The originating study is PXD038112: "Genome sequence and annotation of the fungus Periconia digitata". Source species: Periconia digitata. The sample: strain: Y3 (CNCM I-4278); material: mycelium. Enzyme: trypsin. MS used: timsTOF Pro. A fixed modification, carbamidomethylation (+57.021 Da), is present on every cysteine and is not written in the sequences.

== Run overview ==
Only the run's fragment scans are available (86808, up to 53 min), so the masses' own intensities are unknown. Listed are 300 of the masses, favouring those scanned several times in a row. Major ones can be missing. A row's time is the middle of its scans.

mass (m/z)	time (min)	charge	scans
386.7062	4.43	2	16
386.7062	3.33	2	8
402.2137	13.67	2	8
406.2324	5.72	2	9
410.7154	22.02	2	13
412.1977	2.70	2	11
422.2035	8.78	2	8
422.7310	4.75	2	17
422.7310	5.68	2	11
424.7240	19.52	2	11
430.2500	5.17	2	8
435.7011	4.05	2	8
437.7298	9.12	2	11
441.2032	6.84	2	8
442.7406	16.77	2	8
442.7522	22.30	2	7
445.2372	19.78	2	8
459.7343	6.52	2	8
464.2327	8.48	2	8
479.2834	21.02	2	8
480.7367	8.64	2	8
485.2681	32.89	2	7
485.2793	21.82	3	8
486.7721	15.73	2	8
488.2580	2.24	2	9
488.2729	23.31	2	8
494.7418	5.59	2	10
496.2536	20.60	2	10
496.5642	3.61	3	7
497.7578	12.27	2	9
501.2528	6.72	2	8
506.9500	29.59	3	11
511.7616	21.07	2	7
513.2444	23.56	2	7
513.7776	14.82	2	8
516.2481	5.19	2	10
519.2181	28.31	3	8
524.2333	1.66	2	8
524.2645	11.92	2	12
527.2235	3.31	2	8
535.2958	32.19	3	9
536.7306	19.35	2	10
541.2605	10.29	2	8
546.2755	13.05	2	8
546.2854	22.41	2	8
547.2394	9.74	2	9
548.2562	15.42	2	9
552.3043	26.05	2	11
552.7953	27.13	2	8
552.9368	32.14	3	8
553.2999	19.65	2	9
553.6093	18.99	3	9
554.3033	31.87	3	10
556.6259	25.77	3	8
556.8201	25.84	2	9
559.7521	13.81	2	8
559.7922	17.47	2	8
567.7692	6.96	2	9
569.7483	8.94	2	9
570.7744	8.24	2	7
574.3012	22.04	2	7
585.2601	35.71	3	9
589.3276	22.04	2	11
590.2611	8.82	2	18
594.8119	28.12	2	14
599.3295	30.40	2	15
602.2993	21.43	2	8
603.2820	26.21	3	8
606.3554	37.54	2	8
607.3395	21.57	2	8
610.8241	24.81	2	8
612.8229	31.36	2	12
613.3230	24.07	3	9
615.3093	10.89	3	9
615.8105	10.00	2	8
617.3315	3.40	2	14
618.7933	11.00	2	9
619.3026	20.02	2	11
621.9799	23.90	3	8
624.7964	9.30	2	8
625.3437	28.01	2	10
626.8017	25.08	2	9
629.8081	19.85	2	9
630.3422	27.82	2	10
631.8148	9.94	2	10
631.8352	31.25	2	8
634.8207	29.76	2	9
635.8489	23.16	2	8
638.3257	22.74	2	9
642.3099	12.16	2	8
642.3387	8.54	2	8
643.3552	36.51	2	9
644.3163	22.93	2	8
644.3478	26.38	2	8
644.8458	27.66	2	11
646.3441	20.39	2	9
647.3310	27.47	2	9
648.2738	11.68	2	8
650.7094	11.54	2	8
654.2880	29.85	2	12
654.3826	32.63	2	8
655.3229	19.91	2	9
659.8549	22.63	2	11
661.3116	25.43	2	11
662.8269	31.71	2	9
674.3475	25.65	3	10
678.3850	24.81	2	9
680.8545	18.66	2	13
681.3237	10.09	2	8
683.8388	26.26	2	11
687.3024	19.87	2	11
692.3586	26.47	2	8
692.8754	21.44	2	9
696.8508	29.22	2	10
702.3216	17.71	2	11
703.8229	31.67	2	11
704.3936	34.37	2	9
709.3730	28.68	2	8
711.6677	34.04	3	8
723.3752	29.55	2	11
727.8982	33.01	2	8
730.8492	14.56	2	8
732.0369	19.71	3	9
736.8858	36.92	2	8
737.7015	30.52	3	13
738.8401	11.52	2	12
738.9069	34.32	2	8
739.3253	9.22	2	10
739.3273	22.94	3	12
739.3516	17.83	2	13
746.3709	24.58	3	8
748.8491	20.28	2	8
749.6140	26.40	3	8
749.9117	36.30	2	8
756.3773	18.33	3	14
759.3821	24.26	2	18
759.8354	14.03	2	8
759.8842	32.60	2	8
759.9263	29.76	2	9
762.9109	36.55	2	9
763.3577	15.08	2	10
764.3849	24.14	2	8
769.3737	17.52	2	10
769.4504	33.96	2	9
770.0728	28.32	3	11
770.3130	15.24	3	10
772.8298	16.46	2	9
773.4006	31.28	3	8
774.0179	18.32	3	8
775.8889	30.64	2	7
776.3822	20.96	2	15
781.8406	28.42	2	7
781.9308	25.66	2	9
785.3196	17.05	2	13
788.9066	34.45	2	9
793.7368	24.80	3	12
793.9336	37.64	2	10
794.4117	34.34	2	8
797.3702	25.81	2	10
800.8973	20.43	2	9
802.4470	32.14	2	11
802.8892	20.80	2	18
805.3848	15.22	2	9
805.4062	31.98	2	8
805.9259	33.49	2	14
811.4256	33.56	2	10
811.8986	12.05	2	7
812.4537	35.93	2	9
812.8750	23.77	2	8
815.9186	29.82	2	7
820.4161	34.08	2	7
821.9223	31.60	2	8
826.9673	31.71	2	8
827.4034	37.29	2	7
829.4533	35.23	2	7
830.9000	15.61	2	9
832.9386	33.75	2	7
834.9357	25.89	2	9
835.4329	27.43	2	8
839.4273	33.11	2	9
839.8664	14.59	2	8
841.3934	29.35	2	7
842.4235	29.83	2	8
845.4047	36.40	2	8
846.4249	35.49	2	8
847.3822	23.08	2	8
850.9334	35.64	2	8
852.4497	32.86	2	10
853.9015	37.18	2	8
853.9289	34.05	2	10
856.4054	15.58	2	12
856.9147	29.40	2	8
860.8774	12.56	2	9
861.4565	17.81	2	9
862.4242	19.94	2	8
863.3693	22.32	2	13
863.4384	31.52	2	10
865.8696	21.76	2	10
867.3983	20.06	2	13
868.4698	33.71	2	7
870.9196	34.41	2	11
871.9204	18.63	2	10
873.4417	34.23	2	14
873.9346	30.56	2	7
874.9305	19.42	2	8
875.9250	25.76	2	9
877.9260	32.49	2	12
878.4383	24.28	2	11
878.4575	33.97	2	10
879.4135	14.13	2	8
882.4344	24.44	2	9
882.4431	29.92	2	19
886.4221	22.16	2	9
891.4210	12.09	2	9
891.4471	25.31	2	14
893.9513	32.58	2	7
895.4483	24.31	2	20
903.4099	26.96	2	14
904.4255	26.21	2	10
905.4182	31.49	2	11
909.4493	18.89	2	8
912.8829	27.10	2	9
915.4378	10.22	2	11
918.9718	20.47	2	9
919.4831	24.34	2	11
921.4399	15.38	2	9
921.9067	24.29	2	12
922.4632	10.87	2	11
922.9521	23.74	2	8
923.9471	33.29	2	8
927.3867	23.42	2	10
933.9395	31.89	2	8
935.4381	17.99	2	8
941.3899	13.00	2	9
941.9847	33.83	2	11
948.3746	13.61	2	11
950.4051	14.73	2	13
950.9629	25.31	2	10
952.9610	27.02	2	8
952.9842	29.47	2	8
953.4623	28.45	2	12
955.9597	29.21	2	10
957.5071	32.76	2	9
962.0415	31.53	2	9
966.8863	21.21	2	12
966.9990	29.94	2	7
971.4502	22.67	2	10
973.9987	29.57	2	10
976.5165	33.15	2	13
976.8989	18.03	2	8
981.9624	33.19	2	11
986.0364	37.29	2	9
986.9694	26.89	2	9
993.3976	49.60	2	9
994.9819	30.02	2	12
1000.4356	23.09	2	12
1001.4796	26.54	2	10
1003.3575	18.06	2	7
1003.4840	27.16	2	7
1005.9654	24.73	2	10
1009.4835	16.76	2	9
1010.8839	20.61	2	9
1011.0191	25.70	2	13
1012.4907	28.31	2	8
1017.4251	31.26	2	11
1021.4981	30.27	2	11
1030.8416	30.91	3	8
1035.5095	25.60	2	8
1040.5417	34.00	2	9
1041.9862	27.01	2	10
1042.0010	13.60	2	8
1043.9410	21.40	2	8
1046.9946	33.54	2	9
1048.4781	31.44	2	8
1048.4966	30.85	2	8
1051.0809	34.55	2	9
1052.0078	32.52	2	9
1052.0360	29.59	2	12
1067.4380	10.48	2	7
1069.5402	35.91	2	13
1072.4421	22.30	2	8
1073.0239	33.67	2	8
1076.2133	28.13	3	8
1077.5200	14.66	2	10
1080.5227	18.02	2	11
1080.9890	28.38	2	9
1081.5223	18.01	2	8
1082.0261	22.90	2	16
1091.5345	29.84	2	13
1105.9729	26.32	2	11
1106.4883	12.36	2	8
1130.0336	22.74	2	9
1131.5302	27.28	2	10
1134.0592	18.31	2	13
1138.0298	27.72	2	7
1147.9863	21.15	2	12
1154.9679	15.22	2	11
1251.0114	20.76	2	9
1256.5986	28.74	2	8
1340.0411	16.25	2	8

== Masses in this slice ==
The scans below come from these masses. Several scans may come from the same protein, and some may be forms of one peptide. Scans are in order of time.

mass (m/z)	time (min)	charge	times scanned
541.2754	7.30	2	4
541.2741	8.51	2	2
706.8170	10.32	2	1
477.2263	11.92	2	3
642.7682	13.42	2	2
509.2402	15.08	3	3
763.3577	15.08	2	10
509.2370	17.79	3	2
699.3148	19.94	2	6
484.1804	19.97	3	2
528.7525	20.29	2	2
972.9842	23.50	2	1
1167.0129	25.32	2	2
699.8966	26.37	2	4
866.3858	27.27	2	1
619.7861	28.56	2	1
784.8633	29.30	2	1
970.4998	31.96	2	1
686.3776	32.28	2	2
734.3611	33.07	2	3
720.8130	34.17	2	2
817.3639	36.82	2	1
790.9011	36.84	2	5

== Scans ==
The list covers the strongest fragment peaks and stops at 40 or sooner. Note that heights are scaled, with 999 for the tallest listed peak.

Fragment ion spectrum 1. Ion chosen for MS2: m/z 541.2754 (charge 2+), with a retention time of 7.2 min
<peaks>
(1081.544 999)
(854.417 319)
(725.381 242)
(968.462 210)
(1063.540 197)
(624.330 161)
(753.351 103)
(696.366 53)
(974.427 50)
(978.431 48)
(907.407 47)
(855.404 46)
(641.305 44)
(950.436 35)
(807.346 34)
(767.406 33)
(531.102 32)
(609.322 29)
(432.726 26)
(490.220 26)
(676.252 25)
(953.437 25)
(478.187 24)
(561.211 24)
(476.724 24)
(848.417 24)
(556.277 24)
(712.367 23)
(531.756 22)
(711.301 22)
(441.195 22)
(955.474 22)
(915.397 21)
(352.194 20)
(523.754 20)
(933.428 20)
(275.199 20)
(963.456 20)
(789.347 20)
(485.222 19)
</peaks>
Likeliest peptide: LNETSFDKK - 0.99
Labelled peaks: 624.330 [y(5)], 725.381 [y(6)], 854.417 [y(7)], 968.462 [y(8)], 807.346 [b(7)], 441.195 [b(4)-17], 1081.544 [parent]

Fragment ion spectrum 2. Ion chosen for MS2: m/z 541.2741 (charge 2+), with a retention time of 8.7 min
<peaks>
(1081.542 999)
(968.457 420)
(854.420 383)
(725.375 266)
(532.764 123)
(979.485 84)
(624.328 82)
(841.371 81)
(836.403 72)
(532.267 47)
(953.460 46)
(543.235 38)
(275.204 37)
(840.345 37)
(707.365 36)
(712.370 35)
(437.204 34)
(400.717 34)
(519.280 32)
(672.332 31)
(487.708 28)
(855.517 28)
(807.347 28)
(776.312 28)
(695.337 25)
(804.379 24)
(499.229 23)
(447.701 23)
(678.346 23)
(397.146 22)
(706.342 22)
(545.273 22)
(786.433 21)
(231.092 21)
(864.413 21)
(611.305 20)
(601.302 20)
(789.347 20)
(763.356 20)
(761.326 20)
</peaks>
Same precursor as scan 1. The peaks in common include that scan's b(7), y(5), y(6), y(7) and y(8).
Likeliest peptide: LNETSFDKK - 0.99
Labelled peaks: 275.204 [y(2)], 624.328 [y(5)], 725.375 [y(6)], 854.420 [y(7)], 968.457 [y(8)], 807.347 [b(7)], 707.365 [y(6)-18], 836.403 [y(7)-18], 532.267 [parent-18^2], 532.764 [parent-17^2], 1081.542 [parent]

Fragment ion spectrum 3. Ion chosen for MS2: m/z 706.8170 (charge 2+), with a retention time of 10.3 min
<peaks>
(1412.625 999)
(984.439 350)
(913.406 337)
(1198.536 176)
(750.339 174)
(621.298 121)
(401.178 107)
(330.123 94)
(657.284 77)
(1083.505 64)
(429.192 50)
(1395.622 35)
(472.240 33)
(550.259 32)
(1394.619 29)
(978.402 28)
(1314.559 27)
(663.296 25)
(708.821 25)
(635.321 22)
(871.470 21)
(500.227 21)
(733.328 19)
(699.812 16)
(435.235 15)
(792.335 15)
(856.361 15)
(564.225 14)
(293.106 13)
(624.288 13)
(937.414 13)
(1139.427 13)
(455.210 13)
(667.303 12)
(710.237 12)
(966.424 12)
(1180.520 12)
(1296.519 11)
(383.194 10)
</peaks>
Likeliest peptide: VDDVAYEADCKK - 0.99
Labelled peaks: 435.235 [y(3)], 550.259 [y(4)], 621.298 [y(5)], 750.339 [y(6)], 913.406 [y(7)], 984.439 [y(8)], 1083.505 [y(9)], 1198.536 [y(10)], 657.284 [y(11)^2], 330.123 [b(3)], 429.192 [b(4)], 500.227 [b(5)], 663.296 [b(6)], 792.335 [b(7)], 978.402 [b(9)], 733.328 [y(6)-17], 966.424 [y(8)-18], 1180.520 [y(10)-18], 1296.519 [y(11)-17], 472.240 [a(5)], 1412.625 [parent]

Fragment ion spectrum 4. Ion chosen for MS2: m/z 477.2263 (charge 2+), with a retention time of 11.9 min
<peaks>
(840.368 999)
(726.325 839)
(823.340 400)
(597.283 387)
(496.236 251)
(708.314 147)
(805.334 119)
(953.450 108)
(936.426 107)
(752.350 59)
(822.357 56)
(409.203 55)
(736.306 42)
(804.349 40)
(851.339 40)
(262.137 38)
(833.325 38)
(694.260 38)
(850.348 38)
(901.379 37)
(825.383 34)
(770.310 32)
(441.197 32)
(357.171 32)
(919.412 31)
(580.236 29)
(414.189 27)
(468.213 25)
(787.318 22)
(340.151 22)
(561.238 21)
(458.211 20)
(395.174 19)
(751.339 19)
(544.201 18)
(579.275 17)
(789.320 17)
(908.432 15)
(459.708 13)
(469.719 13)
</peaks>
Relative to scan 2, the neutral mass is about 128.10 Da lighter. Moved by the same mass: scan 2's y(5) to 496.236 (y(4) here), y(6) to 597.283 (y(5) here), y(7) to 726.325 (y(6) here), y(8) to 840.368 (y(7) here).
Likeliest peptide: LNETSFDK - 0.99
Labelled peaks: 262.137 [y(2)], 409.203 [y(3)], 496.236 [y(4)], 597.283 [y(5)], 726.325 [y(6)], 840.368 [y(7)], 357.171 [b(3)], 579.275 [y(5)-18], 708.314 [y(6)-18], 822.357 [y(7)-18], 823.340 [y(7)-17], 340.151 [b(3)-17], 441.197 [b(4)-17], 953.450 [parent]

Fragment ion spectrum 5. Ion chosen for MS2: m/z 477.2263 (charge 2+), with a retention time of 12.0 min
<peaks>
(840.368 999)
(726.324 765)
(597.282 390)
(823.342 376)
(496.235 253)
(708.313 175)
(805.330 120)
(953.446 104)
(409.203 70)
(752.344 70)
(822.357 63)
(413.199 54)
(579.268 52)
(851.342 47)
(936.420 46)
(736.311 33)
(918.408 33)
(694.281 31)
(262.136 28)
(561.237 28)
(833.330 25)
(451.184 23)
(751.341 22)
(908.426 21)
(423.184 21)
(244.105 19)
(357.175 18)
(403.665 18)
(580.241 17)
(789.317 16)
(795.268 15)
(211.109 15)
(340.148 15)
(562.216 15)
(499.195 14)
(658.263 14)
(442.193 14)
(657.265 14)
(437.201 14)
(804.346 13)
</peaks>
The same precursor as scan 4 and at about the same time. Recurring here: that scan's b(3), y(2), y(3), y(4), y(5), y(6) and y(7).
Likeliest peptide: LNETSFDK - 0.99
Labelled peaks: 262.136 [y(2)], 409.203 [y(3)], 496.235 [y(4)], 597.282 [y(5)], 726.324 [y(6)], 840.368 [y(7)], 357.175 [b(3)], 579.268 [y(5)-18], 708.313 [y(6)-18], 822.357 [y(7)-18], 823.342 [y(7)-17], 211.109 [b(2)-17], 340.148 [b(3)-17], 953.446 [parent]

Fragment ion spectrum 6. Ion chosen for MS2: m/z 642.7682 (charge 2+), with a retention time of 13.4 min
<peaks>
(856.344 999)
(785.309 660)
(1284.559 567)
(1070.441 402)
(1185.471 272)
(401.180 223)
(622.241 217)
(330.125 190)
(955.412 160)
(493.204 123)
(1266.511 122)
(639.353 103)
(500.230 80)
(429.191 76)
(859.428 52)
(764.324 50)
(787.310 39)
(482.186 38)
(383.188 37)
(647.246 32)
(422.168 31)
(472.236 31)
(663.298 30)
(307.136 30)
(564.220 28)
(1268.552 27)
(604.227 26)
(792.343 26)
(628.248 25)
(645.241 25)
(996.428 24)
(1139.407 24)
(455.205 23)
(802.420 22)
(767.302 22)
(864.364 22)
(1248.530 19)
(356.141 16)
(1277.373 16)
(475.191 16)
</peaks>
Compared with scan 3, the neutral mass is about 128.10 Da lighter. The peaks in common include that scan's b(3), b(4), b(5), b(6) and b(7). Shifted by that mass: scan 3's y(3) to 307.136 (y(2) here), y(4) to 422.168 (y(3) here), y(5) to 493.204 (y(4) here), y(6) to 622.241 (y(5) here), y(7) to 785.309 (y(6) here).
Likeliest peptide: VDDVAYEADCK - 0.99
Labelled peaks: 307.136 [y(2)], 422.168 [y(3)], 493.204 [y(4)], 622.241 [y(5)], 785.309 [y(6)], 856.344 [y(7)], 955.412 [y(8)], 1070.441 [y(9)], 1185.471 [y(10)], 330.125 [b(3)], 429.191 [b(4)], 500.230 [b(5)], 663.298 [b(6)], 792.343 [b(7)], 475.191 [y(4)-18], 604.227 [y(5)-18], 767.302 [y(6)-18], 472.236 [a(5)]

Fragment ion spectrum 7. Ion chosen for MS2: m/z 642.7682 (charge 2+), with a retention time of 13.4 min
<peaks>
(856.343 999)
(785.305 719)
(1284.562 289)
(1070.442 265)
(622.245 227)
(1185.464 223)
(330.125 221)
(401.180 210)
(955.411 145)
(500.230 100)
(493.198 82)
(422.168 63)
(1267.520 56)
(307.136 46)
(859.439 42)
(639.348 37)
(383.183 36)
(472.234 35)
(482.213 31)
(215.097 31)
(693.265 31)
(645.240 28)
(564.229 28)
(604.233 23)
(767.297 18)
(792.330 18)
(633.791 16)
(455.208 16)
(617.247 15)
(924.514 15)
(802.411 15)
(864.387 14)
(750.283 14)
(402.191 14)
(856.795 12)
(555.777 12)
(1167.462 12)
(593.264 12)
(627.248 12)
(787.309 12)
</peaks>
Same precursor as scan 6 and at about the same time. Shared peaks include scan 6's y(3), y(4), y(5), y(6), y(7), y(8), y(9) and y(10).
Likeliest peptide: VDDVAYEADCK - 0.99
Labelled peaks: 307.136 [y(2)], 422.168 [y(3)], 493.198 [y(4)], 622.245 [y(5)], 785.305 [y(6)], 856.343 [y(7)], 955.411 [y(8)], 1070.442 [y(9)], 1185.464 [y(10)], 215.097 [b(2)], 330.125 [b(3)], 500.230 [b(5)], 792.330 [b(7)], 604.233 [y(5)-18], 767.297 [y(6)-18], 1167.462 [y(10)-18], 472.234 [a(5)]

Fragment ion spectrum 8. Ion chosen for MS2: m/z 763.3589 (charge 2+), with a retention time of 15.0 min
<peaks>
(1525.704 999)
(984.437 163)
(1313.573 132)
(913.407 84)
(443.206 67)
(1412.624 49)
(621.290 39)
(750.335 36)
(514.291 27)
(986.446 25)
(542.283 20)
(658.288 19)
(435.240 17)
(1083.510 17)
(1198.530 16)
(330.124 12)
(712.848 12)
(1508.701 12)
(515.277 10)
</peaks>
Compared with scan 3, this peptide measures about 113.08 Da heavier. Shared peaks include that scan's y(3), y(5), y(6), y(7), y(8), y(9) and y(10). Moved by the same mass: scan 3's b(3) to 443.206 (b(4) here), b(4) to 542.283 (b(5) here).
Likeliest peptide: LVDDVAYEADCKK - 0.99
Labelled peaks: 435.240 [y(3)], 621.290 [y(5)], 750.335 [y(6)], 913.407 [y(7)], 984.437 [y(8)], 1083.510 [y(9)], 1198.530 [y(10)], 1313.573 [y(11)], 1412.624 [y(12)], 443.206 [b(4)], 542.283 [b(5)], 1525.704 [parent]

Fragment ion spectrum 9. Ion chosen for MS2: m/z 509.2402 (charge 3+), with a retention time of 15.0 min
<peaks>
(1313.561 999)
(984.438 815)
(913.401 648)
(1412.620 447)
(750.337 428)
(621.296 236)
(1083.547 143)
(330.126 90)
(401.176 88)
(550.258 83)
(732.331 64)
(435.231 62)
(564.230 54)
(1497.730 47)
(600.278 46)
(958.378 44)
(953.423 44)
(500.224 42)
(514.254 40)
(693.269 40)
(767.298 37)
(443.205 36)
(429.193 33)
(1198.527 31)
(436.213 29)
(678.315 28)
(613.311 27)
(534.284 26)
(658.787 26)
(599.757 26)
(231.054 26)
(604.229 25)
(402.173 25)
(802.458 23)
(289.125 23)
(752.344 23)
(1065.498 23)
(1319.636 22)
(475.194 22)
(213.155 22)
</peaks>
The same neutral mass as scan 8, at another charge and at about the same time. The peaks in common include scan 8's y(3), y(5), y(6), y(7), y(8), y(10), y(11) and y(12).
Likeliest peptide: LVDDVAYEADCKK - 0.99
Labelled peaks: 435.231 [y(3)], 550.258 [y(4)], 621.296 [y(5)], 750.337 [y(6)], 913.401 [y(7)], 984.438 [y(8)], 1198.527 [y(10)], 1313.561 [y(11)], 1412.620 [y(12)], 213.155 [b(2)], 443.205 [b(4)], 613.311 [b(6)], 732.331 [y(6)-18], 1065.498 [y(9)-18], 330.126 [int(VDD)], 429.193 [int(VDDV)], 475.194 [int(ADCK)]

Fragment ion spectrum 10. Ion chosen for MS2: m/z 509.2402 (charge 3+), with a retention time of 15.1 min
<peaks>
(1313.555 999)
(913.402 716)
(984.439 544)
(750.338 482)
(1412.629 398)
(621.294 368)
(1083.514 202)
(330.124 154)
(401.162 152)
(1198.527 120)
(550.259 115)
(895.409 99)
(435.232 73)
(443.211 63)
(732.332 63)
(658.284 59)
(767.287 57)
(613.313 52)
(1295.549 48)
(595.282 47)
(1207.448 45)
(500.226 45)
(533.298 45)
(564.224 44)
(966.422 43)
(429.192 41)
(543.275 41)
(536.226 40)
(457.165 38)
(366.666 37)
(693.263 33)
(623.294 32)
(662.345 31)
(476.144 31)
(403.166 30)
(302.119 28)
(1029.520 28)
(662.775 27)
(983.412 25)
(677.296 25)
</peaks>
Same precursor as scan 9 and at about the same time. The peaks in common include scan 9's y(4), y(5), y(6), y(7), y(8), y(10), y(11) and y(12).
Likeliest peptide: LVDDVAYEADCKK - 0.99
Labelled peaks: 435.232 [y(3)], 550.259 [y(4)], 621.294 [y(5)], 750.338 [y(6)], 913.402 [y(7)], 984.439 [y(8)], 1083.514 [y(9)], 1198.527 [y(10)], 1313.555 [y(11)], 1412.629 [y(12)], 443.211 [b(4)], 613.313 [b(6)], 732.332 [y(6)-18], 366.666 [y(6)-18^2], 966.422 [y(8)-18], 1295.549 [y(11)-18], 330.124 [int(VDD)], 401.162 [int(DDVA)], 429.192 [int(VDDV)]

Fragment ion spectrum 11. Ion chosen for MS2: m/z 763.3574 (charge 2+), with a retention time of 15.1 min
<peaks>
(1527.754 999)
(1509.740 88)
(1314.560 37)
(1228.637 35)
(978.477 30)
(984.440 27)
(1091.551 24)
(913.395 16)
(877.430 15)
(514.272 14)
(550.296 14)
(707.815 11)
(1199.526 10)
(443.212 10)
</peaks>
The same neutral mass as scan 9, in a different charge state and at about the same time. The peaks in common include scan 9's b(4), y(7) and y(8).
Likeliest peptide: LVDDVAYEADCKK - 0.90
Labelled peaks: 913.395 [y(7)], 984.440 [y(8)], 443.212 [b(4)]

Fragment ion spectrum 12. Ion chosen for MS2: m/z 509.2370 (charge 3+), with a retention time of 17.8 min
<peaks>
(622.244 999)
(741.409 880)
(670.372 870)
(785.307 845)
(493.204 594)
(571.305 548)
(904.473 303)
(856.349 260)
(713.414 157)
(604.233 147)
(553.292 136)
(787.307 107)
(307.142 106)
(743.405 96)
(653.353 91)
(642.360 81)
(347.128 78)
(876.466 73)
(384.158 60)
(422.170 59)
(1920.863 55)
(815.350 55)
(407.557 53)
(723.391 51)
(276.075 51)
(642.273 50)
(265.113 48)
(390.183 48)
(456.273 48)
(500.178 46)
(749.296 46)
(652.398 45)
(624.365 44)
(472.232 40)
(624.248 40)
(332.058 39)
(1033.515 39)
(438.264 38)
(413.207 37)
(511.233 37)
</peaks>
Against scan 6, the neutral mass is about 241.17 Da heavier. Shared peaks include scan 6's y(2), y(3), y(4), y(5), y(6) and y(7). Moved by the same mass: that scan's b(3) to 571.305 (b(5) here), b(4) to 670.372 (b(6) here), b(5) to 741.409 (b(7) here), b(6) to 904.473 (b(8) here), b(7) to 1033.515 (b(9) here).
Likeliest peptide: KLVDDVAYEADCK - 0.99
Labelled peaks: 307.142 [y(2)], 422.170 [y(3)], 493.204 [y(4)], 622.244 [y(5)], 785.307 [y(6)], 856.349 [y(7)], 456.273 [b(4)], 571.305 [b(5)], 670.372 [b(6)], 741.409 [b(7)], 904.473 [b(8)], 1033.515 [b(9)], 604.233 [y(5)-18], 384.158 [y(6)-18^2], 438.264 [b(4)-18], 553.292 [b(5)-18], 653.353 [b(6)-17], 723.391 [b(7)-18], 713.414 [a(7)]

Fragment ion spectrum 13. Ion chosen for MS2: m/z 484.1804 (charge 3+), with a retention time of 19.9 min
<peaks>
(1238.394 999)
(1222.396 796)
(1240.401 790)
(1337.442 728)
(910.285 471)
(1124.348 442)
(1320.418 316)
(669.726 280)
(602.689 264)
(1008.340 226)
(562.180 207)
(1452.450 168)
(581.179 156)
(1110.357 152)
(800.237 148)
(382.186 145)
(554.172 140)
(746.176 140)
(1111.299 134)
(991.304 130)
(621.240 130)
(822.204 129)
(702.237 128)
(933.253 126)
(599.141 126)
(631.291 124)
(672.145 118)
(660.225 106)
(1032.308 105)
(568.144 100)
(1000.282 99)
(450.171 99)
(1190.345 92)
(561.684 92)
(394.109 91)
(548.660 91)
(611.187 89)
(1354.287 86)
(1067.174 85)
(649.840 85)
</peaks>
Likeliest peptide: no reliable match

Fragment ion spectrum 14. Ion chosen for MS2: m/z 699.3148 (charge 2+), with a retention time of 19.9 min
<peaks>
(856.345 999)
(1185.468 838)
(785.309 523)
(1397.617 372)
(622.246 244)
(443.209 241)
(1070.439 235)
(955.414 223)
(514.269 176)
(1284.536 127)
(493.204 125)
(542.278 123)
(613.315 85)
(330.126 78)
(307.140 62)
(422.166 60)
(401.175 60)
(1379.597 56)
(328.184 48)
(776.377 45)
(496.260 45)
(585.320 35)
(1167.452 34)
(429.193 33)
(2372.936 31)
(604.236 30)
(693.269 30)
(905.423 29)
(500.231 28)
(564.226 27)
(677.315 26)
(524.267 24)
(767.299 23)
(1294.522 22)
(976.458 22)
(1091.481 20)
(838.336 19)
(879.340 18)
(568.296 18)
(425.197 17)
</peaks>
Compared with scan 6, the neutral mass is about 113.09 Da heavier. Recurring here: scan 6's y(3), y(4), y(5), y(6), y(7), y(8), y(9) and y(10). Shifted by that mass: that scan's b(3) to 443.209 (b(4) here), b(4) to 542.278 (b(5) here), b(5) to 613.315 (b(6) here), b(6) to 776.377 (b(7) here), b(7) to 905.423 (b(8) here).
Likeliest peptide: LVDDVAYEADCK - 0.99
Labelled peaks: 307.140 [y(2)], 422.166 [y(3)], 493.204 [y(4)], 622.246 [y(5)], 785.309 [y(6)], 856.345 [y(7)], 955.414 [y(8)], 1070.439 [y(9)], 1185.468 [y(10)], 1284.536 [y(11)], 328.184 [b(3)], 443.209 [b(4)], 542.278 [b(5)], 613.315 [b(6)], 776.377 [b(7)], 905.423 [b(8)], 976.458 [b(9)], 1091.481 [b(10)], 604.236 [y(5)-18], 767.299 [y(6)-18], 838.336 [y(7)-18], 1167.452 [y(10)-18], 425.197 [b(4)-18], 524.267 [b(5)-18], 585.320 [a(6)], 1397.617 [parent], 330.126 [int(VDD)], 429.193 [int(VDDV)]

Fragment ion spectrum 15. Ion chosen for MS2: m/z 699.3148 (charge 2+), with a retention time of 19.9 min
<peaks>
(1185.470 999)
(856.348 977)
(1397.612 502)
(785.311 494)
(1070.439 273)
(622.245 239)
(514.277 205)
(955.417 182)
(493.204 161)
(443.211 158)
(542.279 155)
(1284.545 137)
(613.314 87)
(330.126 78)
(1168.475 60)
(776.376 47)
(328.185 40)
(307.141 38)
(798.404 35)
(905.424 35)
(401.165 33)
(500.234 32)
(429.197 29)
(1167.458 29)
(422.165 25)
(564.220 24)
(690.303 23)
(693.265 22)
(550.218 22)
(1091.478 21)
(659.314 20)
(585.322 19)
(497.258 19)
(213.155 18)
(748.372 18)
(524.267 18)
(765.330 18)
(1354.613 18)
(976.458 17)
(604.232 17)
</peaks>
The same precursor as scan 14 and at about the same time. Shared peaks include scan 14's y(4), y(5), y(6), y(7), y(8), y(9), y(10) and y(11).
Likeliest peptide: LVDDVAYEADCK - 0.99
Labelled peaks: 307.141 [y(2)], 422.165 [y(3)], 493.204 [y(4)], 622.245 [y(5)], 785.311 [y(6)], 856.348 [y(7)], 955.417 [y(8)], 1070.439 [y(9)], 1185.470 [y(10)], 1284.545 [y(11)], 213.155 [b(2)], 328.185 [b(3)], 443.211 [b(4)], 542.279 [b(5)], 613.314 [b(6)], 776.376 [b(7)], 905.424 [b(8)], 976.458 [b(9)], 1091.478 [b(10)], 604.232 [y(5)-18], 1167.458 [y(10)-18], 524.267 [b(5)-18], 585.322 [a(6)], 690.303 [parent-18^2], 1397.612 [parent], 330.126 [int(VDD)], 401.165 [int(DDVA)], 429.197 [int(VDDV)]

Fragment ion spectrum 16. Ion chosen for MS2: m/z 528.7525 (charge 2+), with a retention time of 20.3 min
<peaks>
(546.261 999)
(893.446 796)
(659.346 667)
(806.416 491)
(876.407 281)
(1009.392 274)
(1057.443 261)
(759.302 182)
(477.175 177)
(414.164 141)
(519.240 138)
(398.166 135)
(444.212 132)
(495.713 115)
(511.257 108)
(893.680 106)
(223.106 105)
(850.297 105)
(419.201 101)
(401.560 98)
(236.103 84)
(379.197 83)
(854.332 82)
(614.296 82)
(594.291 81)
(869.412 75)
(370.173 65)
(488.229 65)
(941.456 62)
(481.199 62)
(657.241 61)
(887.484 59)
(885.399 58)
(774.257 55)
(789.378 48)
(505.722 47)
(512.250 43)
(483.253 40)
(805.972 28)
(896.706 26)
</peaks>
Likeliest peptide: YSFIQADGR - 0.99
Labelled peaks: 546.261 [y(5)], 659.346 [y(6)], 806.416 [y(7)], 893.446 [y(8)], 398.166 [b(3)], 511.257 [b(4)], 789.378 [y(7)-17], 876.407 [y(8)-17], 223.106 [a(2)], 370.173 [a(3)]

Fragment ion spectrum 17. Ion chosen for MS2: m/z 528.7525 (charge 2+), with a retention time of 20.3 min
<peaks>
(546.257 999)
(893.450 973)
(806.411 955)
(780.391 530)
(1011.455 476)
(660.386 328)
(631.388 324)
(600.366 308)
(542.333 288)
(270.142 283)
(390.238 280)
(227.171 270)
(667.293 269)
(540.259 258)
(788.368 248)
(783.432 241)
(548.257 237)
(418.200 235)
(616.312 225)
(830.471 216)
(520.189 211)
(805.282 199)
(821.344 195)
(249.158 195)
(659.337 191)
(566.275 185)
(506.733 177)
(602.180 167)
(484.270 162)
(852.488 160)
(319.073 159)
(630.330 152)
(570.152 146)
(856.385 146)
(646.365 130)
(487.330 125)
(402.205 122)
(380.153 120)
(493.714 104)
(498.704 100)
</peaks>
The same precursor as scan 16 and at about the same time. The peaks in common include scan 16's y(5), y(6), y(7) and y(8).
Likeliest peptide: YSFIQADGR - 0.99
Labelled peaks: 418.200 [y(4)], 546.257 [y(5)], 659.337 [y(6)], 806.411 [y(7)], 893.450 [y(8)], 380.153 [b(3)-18]

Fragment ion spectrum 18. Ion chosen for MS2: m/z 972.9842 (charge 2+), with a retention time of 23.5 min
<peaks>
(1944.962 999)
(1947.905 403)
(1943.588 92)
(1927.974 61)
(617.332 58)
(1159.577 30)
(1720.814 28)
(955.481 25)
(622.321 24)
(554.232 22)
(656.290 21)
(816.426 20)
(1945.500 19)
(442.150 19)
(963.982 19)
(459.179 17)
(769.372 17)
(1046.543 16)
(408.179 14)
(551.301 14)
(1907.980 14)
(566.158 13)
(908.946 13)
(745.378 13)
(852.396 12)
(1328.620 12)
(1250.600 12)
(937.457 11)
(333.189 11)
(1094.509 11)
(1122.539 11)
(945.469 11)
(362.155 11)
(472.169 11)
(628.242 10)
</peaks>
Likeliest peptide: QSQDLTINTQAGAGNLTGR - 0.90
Labelled peaks: 333.189 [y(3)], 617.332 [y(6)], 745.378 [y(8)], 816.426 [y(9)], 1159.577 [y(12)], 908.946 [y(18)^2], 459.179 [b(4)], 1328.620 [b(13)], 442.150 [b(4)-17], 656.290 [b(6)-17], 769.372 [b(7)-17], 963.982 [parent-18^2], 1944.962 [parent]

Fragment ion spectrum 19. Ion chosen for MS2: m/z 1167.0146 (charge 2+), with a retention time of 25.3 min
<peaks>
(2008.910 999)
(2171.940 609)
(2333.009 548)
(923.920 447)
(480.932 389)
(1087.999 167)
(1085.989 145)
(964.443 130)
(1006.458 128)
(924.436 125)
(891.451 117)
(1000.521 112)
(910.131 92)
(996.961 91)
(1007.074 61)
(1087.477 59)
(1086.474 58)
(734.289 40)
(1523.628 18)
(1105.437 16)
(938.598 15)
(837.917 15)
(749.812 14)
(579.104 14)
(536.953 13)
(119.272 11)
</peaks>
Likeliest peptide: not identified

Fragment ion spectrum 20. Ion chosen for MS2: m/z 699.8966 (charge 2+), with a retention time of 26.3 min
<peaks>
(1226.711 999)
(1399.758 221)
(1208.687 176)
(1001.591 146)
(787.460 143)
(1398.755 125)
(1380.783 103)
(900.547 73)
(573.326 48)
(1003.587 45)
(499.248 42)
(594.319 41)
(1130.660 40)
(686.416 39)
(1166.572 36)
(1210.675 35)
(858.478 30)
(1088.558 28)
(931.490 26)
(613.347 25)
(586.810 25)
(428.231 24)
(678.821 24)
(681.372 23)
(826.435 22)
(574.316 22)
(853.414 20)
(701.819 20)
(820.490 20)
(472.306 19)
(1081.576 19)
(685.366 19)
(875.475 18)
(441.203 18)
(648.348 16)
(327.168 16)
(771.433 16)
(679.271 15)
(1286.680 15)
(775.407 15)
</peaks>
Likeliest peptide: ATPQTLTIALQNK - 0.99
Labelled peaks: 573.326 [y(5)], 686.416 [y(6)], 787.460 [y(7)], 900.547 [y(8)], 1001.591 [y(9)], 1226.711 [y(11)], 499.248 [b(5)], 1208.687 [y(11)-18], 594.319 [b(6)-18]

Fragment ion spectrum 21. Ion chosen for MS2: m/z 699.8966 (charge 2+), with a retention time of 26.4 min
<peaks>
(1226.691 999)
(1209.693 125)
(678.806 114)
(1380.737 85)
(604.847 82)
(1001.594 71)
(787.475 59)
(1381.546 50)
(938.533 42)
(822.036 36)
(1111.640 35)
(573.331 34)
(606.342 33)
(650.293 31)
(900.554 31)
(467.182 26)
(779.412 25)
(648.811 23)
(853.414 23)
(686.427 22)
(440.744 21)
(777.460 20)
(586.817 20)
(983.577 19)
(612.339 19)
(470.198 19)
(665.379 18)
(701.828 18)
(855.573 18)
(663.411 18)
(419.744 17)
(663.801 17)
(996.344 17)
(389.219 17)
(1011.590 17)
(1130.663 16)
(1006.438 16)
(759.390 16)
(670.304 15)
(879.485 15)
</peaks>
Same precursor as scan 20 and at about the same time. Recurring here: scan 20's y(5), y(6), y(7), y(8), y(9) and y(11).
Likeliest peptide: ATPQTLTIALQNK - 0.99
Labelled peaks: 389.219 [y(3)], 573.331 [y(5)], 686.427 [y(6)], 787.475 [y(7)], 900.554 [y(8)], 1001.594 [y(9)], 1226.691 [y(11)], 612.339 [b(6)], 983.577 [y(9)-18], 1111.640 [y(10)-18], 1209.693 [y(11)-17], 604.847 [y(11)-18^2], 879.485 [b(9)-18]

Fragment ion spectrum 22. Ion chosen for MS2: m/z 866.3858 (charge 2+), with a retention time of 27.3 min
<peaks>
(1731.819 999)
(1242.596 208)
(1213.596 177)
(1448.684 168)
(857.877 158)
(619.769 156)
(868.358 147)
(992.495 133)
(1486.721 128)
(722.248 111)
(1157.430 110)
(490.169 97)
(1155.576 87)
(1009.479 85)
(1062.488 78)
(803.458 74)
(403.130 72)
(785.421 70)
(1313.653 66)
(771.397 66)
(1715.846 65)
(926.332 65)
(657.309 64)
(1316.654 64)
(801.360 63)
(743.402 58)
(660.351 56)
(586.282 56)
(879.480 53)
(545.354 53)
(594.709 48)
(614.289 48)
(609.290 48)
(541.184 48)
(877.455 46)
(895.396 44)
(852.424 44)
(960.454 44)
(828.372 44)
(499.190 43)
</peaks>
Likeliest peptide: SDTDASYDACTTALLK - 0.90
Labelled peaks: 545.354 [y(5)], 992.495 [y(9)], 1155.576 [y(10)], 1242.596 [y(11)], 1313.653 [y(12)], 657.309 [y(12)^2], 490.169 [b(5)], 926.332 [b(9)], 722.248 [b(7)-18], 857.877 [parent-17^2]

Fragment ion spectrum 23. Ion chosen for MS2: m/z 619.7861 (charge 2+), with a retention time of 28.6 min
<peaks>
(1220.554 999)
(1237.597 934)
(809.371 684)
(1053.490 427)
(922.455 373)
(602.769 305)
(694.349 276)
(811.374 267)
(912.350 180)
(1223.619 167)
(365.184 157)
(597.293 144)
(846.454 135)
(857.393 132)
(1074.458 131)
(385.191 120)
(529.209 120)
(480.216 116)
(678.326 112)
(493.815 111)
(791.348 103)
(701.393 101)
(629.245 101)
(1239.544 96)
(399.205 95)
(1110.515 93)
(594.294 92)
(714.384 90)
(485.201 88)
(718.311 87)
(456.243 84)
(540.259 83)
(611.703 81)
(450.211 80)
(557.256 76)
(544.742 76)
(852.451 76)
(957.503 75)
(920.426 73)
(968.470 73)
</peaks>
Likeliest peptide: QGMLDTIDMSK - 0.99
Labelled peaks: 365.184 [y(3)], 480.216 [y(4)], 694.349 [y(6)], 809.371 [y(7)], 922.455 [y(8)], 1053.490 [y(9)], 1110.515 [y(10)], 791.348 [y(7)-18], 1074.458 [b(10)-18]

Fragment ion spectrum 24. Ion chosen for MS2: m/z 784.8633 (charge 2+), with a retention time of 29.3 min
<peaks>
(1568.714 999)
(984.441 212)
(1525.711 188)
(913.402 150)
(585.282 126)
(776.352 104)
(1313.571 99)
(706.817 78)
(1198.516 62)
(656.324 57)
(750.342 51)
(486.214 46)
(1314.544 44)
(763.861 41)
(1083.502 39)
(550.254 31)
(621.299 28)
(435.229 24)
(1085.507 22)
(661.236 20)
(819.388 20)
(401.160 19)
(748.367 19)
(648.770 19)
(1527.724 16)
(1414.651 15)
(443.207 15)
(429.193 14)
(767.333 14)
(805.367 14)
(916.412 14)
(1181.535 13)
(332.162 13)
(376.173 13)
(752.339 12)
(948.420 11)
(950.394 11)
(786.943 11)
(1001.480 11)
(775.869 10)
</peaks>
Against scan 8, the neutral mass is about 43.01 Da heavier. The peaks in common include that scan's y(3), y(5), y(6), y(7), y(8), y(9), y(10) and y(11). Shifted by that mass: scan 8's b(4) to 486.214, b(5) to 585.282.
Likeliest peptide: (+43.01)-LVDDVAYEADCKK - 0.90
Labelled peaks: 435.229 [y(3)], 550.254 [y(4)], 621.299 [y(5)], 750.342 [y(6)], 913.402 [y(7)], 984.441 [y(8)], 1083.502 [y(9)], 1198.516 [y(10)], 1313.571 [y(11)], 706.817 [y(12)^2], 486.214 [b(4)], 585.282 [b(5)], 656.324 [b(6)], 819.388 [b(7)], 948.420 [b(8)], 1181.535 [y(10)-17], 648.770 [y(11)-17^2], 775.869 [parent-18^2], 776.352 [parent-17^2], 1568.714 [parent], 429.193 [int(VDDV)]

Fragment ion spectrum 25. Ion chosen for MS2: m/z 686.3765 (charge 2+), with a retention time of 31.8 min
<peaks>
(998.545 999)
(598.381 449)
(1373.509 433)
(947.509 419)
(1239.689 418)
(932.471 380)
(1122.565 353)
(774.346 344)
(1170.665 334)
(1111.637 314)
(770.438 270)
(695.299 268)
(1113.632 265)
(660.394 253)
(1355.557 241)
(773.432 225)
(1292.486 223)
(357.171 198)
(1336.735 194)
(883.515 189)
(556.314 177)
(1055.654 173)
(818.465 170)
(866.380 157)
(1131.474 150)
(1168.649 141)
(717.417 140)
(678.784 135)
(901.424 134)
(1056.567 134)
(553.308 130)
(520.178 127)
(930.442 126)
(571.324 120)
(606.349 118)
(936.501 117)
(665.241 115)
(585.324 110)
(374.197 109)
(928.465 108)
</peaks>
Likeliest peptide: KITVGVGDIDIGAN - 0.99
Labelled peaks: 374.197 [y(4)], 774.346 [y(8)], 930.442 [y(10)], 598.381 [b(6)], 770.438 [b(8)], 883.515 [b(9)], 998.545 [b(10)], 1111.637 [b(11)], 556.314 [b(11)^2], 1168.649 [b(12)], 1239.689 [b(13)], 357.171 [y(4)-17]

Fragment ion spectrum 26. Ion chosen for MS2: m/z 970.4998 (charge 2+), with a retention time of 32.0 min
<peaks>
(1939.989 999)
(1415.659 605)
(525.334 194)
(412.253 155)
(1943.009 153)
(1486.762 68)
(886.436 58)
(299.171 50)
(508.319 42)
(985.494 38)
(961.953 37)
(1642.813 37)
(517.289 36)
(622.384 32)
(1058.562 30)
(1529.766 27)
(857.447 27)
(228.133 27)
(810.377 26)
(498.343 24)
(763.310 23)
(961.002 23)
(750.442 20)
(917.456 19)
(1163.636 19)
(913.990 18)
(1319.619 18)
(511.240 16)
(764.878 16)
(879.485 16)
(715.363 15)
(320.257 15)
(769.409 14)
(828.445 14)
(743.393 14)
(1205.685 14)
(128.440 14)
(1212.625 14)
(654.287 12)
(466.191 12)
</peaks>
Likeliest peptide: NIALLPGAEEEATNAGLEK - 0.90
Labelled peaks: 517.289 [y(5)], 1415.659 [y(14)], 764.878 [y(15)^2], 228.133 [b(2)], 299.171 [b(3)], 412.253 [b(4)], 525.334 [b(5)], 622.384 [b(6)], 750.442 [b(8)], 879.485 [b(9)], 715.363 [y(7)-17], 508.319 [b(5)-17], 1939.989 [parent]

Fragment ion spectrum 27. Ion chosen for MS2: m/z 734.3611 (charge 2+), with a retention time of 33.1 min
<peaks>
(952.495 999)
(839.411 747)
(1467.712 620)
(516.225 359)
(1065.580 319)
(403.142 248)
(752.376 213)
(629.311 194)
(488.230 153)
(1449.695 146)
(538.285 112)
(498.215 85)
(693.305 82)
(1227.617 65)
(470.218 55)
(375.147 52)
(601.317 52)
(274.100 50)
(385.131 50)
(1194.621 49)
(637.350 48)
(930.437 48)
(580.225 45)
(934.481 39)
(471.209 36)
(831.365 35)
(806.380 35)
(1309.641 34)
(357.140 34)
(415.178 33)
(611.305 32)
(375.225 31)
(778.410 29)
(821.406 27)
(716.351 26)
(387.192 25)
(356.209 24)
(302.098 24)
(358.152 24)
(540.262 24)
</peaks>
Likeliest peptide: TGDEIISDVYDLK - 0.99
Labelled peaks: 375.225 [y(3)], 538.285 [y(4)], 637.350 [y(5)], 752.376 [y(6)], 839.411 [y(7)], 952.495 [y(8)], 1065.580 [y(9)], 1194.621 [y(10)], 1309.641 [y(11)], 274.100 [b(3)], 403.142 [b(4)], 516.225 [b(5)], 629.311 [b(6)], 716.351 [b(7)], 831.365 [b(8)], 930.437 [b(9)], 821.406 [y(7)-18], 934.481 [y(8)-18], 385.131 [b(4)-18], 498.215 [b(5)-18], 611.305 [b(6)-18], 375.147 [a(4)], 488.230 [a(5)], 601.317 [a(6)], 1467.712 [parent], 302.098 [int(GDE)], 415.178 [int(GDEI)]

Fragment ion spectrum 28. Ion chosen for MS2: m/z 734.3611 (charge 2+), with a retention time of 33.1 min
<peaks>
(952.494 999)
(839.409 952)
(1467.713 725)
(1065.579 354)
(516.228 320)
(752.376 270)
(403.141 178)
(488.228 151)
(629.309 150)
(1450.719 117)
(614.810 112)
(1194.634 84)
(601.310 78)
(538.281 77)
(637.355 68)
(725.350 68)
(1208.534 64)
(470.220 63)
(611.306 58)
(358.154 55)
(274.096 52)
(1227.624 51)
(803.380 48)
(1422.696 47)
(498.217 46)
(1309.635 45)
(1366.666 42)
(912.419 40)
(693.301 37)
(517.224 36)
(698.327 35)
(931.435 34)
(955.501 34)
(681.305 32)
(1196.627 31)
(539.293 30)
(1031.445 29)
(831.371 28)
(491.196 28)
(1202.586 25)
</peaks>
The same precursor as scan 27 and at about the same time. Recurring here: that scan's y(4), y(5), y(6), y(7), y(8), y(9), y(10) and y(11).
Likeliest peptide: TGDEIISDVYDLK - 0.99
Labelled peaks: 538.281 [y(4)], 637.355 [y(5)], 752.376 [y(6)], 839.409 [y(7)], 952.494 [y(8)], 1065.579 [y(9)], 1194.634 [y(10)], 1309.635 [y(11)], 1366.666 [y(12)], 403.141 [b(4)], 516.228 [b(5)], 629.309 [b(6)], 831.371 [b(8)], 1208.534 [b(11)], 498.217 [b(5)-18], 611.306 [b(6)-18], 698.327 [b(7)-18], 912.419 [b(9)-18], 725.350 [parent-18^2], 1467.713 [parent]

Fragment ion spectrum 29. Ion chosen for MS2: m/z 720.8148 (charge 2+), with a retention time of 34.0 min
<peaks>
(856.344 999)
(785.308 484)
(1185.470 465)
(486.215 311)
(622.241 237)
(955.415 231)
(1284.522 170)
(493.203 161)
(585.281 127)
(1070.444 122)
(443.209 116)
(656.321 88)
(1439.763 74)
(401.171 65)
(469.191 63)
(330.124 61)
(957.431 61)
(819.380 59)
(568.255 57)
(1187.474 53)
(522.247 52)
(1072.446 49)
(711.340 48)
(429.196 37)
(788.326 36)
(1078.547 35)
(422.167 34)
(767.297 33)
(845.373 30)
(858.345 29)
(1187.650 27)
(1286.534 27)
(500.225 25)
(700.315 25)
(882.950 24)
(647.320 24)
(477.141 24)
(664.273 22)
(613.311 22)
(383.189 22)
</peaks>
Against scan 14, the neutral mass is about 43.00 Da heavier. Shared peaks include that scan's y(4), y(5), y(6), y(7), y(8), y(9), y(10) and y(11). Moved by the same mass: scan 14's b(4) to 486.215, b(5) to 585.281, b(6) to 656.321, b(7) to 819.380.
Likeliest peptide: (+43.01)-LVDDVAYEADCK - 0.80 or anything else - 0.20
Labelled peaks: 422.167 [y(3)], 493.203 [y(4)], 622.241 [y(5)], 785.308 [y(6)], 856.344 [y(7)], 955.415 [y(8)], 1070.444 [y(9)], 1185.470 [y(10)], 1284.522 [y(11)], 486.215 [b(4)], 585.281 [b(5)], 656.321 [b(6)], 819.380 [b(7)], 767.297 [y(6)-18], 330.124 [int(VDD)], 429.196 [int(VDDV)]

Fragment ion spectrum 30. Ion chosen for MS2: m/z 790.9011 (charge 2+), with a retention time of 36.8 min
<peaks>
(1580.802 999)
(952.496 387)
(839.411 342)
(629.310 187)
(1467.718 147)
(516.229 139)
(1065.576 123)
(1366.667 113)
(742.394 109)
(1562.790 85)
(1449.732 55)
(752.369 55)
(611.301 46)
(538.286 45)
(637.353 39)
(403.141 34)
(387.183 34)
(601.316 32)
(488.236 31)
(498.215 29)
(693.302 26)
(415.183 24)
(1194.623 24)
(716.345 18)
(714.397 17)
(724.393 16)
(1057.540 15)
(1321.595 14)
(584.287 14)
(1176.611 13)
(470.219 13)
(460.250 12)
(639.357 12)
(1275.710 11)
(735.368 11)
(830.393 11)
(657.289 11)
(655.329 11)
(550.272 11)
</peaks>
Against scan 27, this peptide measures about 113.08 Da heavier. Recurring here: scan 27's y(4), y(5), y(6), y(7), y(8), y(9) and y(10). Moved by the same mass: scan 27's b(3) to 387.183 (b(4) here), b(4) to 516.229 (b(5) here), b(5) to 629.310 (b(6) here), b(6) to 742.394 (b(7) here).
Likeliest peptide: ITGDEIISDVYDLK - 0.99
Labelled peaks: 538.286 [y(4)], 637.353 [y(5)], 752.369 [y(6)], 839.411 [y(7)], 952.496 [y(8)], 1065.576 [y(9)], 1194.623 [y(10)], 655.329 [y(11)^2], 1366.667 [y(12)], 1467.718 [y(13)], 387.183 [b(4)], 516.229 [b(5)], 629.310 [b(6)], 742.394 [b(7)], 1321.595 [b(12)], 1176.611 [y(10)-18], 498.215 [b(5)-18], 611.301 [b(6)-18], 724.393 [b(7)-18], 488.236 [a(5)], 601.316 [a(6)], 714.397 [a(7)], 1580.802 [parent], 403.141 [int(TGDE)], 415.183 [int(GDEI)]

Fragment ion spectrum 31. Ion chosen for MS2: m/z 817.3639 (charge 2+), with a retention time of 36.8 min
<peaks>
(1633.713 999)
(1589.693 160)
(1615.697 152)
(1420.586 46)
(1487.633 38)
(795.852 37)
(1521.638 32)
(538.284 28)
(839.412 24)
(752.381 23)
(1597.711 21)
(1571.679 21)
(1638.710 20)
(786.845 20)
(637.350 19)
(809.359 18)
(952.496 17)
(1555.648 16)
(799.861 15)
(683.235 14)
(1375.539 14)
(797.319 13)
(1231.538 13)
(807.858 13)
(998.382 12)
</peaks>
Likeliest peptide: ITGDEIISDVYDLK and an iron(III) ion in place of three protons (+52.911 Da), position not fixed by the fragments - 0.40 or anything else - 0.60
Labelled peaks: 538.284 [y(4)], 637.350 [y(5)], 752.381 [y(6)], 839.412 [y(7)], 952.496 [y(8)], 1633.713 [parent]

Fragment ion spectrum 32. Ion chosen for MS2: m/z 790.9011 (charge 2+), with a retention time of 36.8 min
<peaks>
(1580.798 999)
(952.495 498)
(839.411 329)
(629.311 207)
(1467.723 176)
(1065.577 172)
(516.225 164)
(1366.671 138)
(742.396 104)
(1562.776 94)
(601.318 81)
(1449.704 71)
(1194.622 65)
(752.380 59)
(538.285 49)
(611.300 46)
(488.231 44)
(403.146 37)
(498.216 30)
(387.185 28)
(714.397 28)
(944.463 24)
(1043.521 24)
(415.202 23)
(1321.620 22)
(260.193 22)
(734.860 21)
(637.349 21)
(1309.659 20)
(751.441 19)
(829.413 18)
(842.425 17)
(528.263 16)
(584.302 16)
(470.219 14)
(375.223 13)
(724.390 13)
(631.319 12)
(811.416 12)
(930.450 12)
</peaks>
The same precursor as scan 30 and at about the same time. Recurring here: that scan's y(5), y(6), y(7), y(8), y(9), y(10), y(12) and y(13).
Likeliest peptide: ITGDEIISDVYDLK - 0.99
Labelled peaks: 260.193 [y(2)], 375.223 [y(3)], 538.285 [y(4)], 637.349 [y(5)], 752.380 [y(6)], 839.411 [y(7)], 952.495 [y(8)], 1065.577 [y(9)], 1194.622 [y(10)], 1309.659 [y(11)], 1366.671 [y(12)], 1467.723 [y(13)], 387.185 [b(4)], 516.225 [b(5)], 629.311 [b(6)], 742.396 [b(7)], 944.463 [b(9)], 1043.521 [b(10)], 1321.620 [b(12)], 1449.704 [y(13)-18], 498.216 [b(5)-18], 611.300 [b(6)-18], 724.390 [b(7)-18], 811.416 [b(8)-18], 488.231 [a(5)], 601.318 [a(6)], 714.397 [a(7)], 1580.798 [parent], 403.146 [int(TGDE)]

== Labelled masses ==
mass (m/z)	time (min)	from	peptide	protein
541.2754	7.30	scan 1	LNETSFDKK	Translationally-controlled tumor protein homolog (A0A9W4XQ00)
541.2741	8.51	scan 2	LNETSFDKK	Translationally-controlled tumor protein homolog (A0A9W4XQ00)
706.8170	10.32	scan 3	VDDVAYEADCKK	Translationally-controlled tumor protein homolog (A0A9W4XQ00)
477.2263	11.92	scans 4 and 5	LNETSFDK	Translationally-controlled tumor protein homolog (A0A9W4XQ00)
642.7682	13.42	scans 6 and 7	VDDVAYEADCK	Translationally-controlled tumor protein homolog (A0A9W4XQ00)
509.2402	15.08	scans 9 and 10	LVDDVAYEADCKK	Translationally-controlled tumor protein homolog (A0A9W4XQ00)
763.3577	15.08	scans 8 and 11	LVDDVAYEADCKK	Translationally-controlled tumor protein homolog (A0A9W4XQ00)
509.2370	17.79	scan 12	KLVDDVAYEADCK	Translationally-controlled tumor protein homolog (A0A9W4XQ00)
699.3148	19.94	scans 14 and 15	LVDDVAYEADCK	Translationally-controlled tumor protein homolog (A0A9W4XQ00)
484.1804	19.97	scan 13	unassigned	-
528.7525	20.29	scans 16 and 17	YSFIQADGR	GH64 domain-containing protein (A0A9W4UTX1)
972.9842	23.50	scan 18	QSQDLTINTQAGAGNLTGR	GH64 domain-containing protein (A0A9W4UTX1)
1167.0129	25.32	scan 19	unassigned	-
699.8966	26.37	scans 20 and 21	ATPQTLTIALQNK	GH64 domain-containing protein (A0A9W4UTX1)
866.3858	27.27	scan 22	SDTDASYDACTTALLK	Proline dehydrogenase (A0A9W4UFJ3)
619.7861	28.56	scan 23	QGMLDTIDMSK	Proline dehydrogenase (A0A9W4UFJ3)
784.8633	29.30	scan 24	(+43.01)-LVDDVAYEADCKK	Translationally-controlled tumor protein homolog (A0A9W4XQ00)
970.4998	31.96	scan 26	NIALLPGAEEEATNAGLEK	Proline dehydrogenase (A0A9W4UFJ3)
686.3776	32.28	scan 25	KITVGVGDIDIGAN	Translationally-controlled tumor protein homolog (A0A9W4XQ00)
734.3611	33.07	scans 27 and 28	TGDEIISDVYDLK	Translationally-controlled tumor protein homolog (A0A9W4XQ00)
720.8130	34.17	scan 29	(+43.01)-LVDDVAYEADCK (uncertain)	Translationally-controlled tumor protein homolog (A0A9W4XQ00), if the peptide is right
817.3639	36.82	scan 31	ITGDEIISDVYDLK plus an iron(III) ion in place of three protons (+52.911 Da), site not determined (only a guess)	Translationally-controlled tumor protein homolog (A0A9W4XQ00), if the peptide is right
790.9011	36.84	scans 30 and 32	ITGDEIISDVYDLK	Translationally-controlled tumor protein homolog (A0A9W4XQ00)

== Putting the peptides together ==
- Scans 1, 2, 3, 4, 5, 6, 7, 8, 9, 10, 11, 12, 14, 15, 24, 25, 27, 28, 30 and 32: 10 peptides of Translationally-controlled tumor protein homolog (PDIGIT_LOCUS9633, A0A9W4XQ00). These scans cover residues 47-86 and 113-121 of its 209 residues. Scans 29 and 31 may belong here too.
- Scans 16, 17, 18, 20 and 21: 3 peptides of GH64 domain-containing protein (PDIGIT_LOCUS14273, A0A9W4UTX1). These scans cover residues 52-64, 85-93 and 281-299 of its 425 residues.
- Scans 22, 23 and 26: 3 peptides of Proline dehydrogenase (PDIGIT_LOCUS7862, A0A9W4UFJ3). These scans cover residues 184-194, 239-257 and 326-341 of its 477 residues.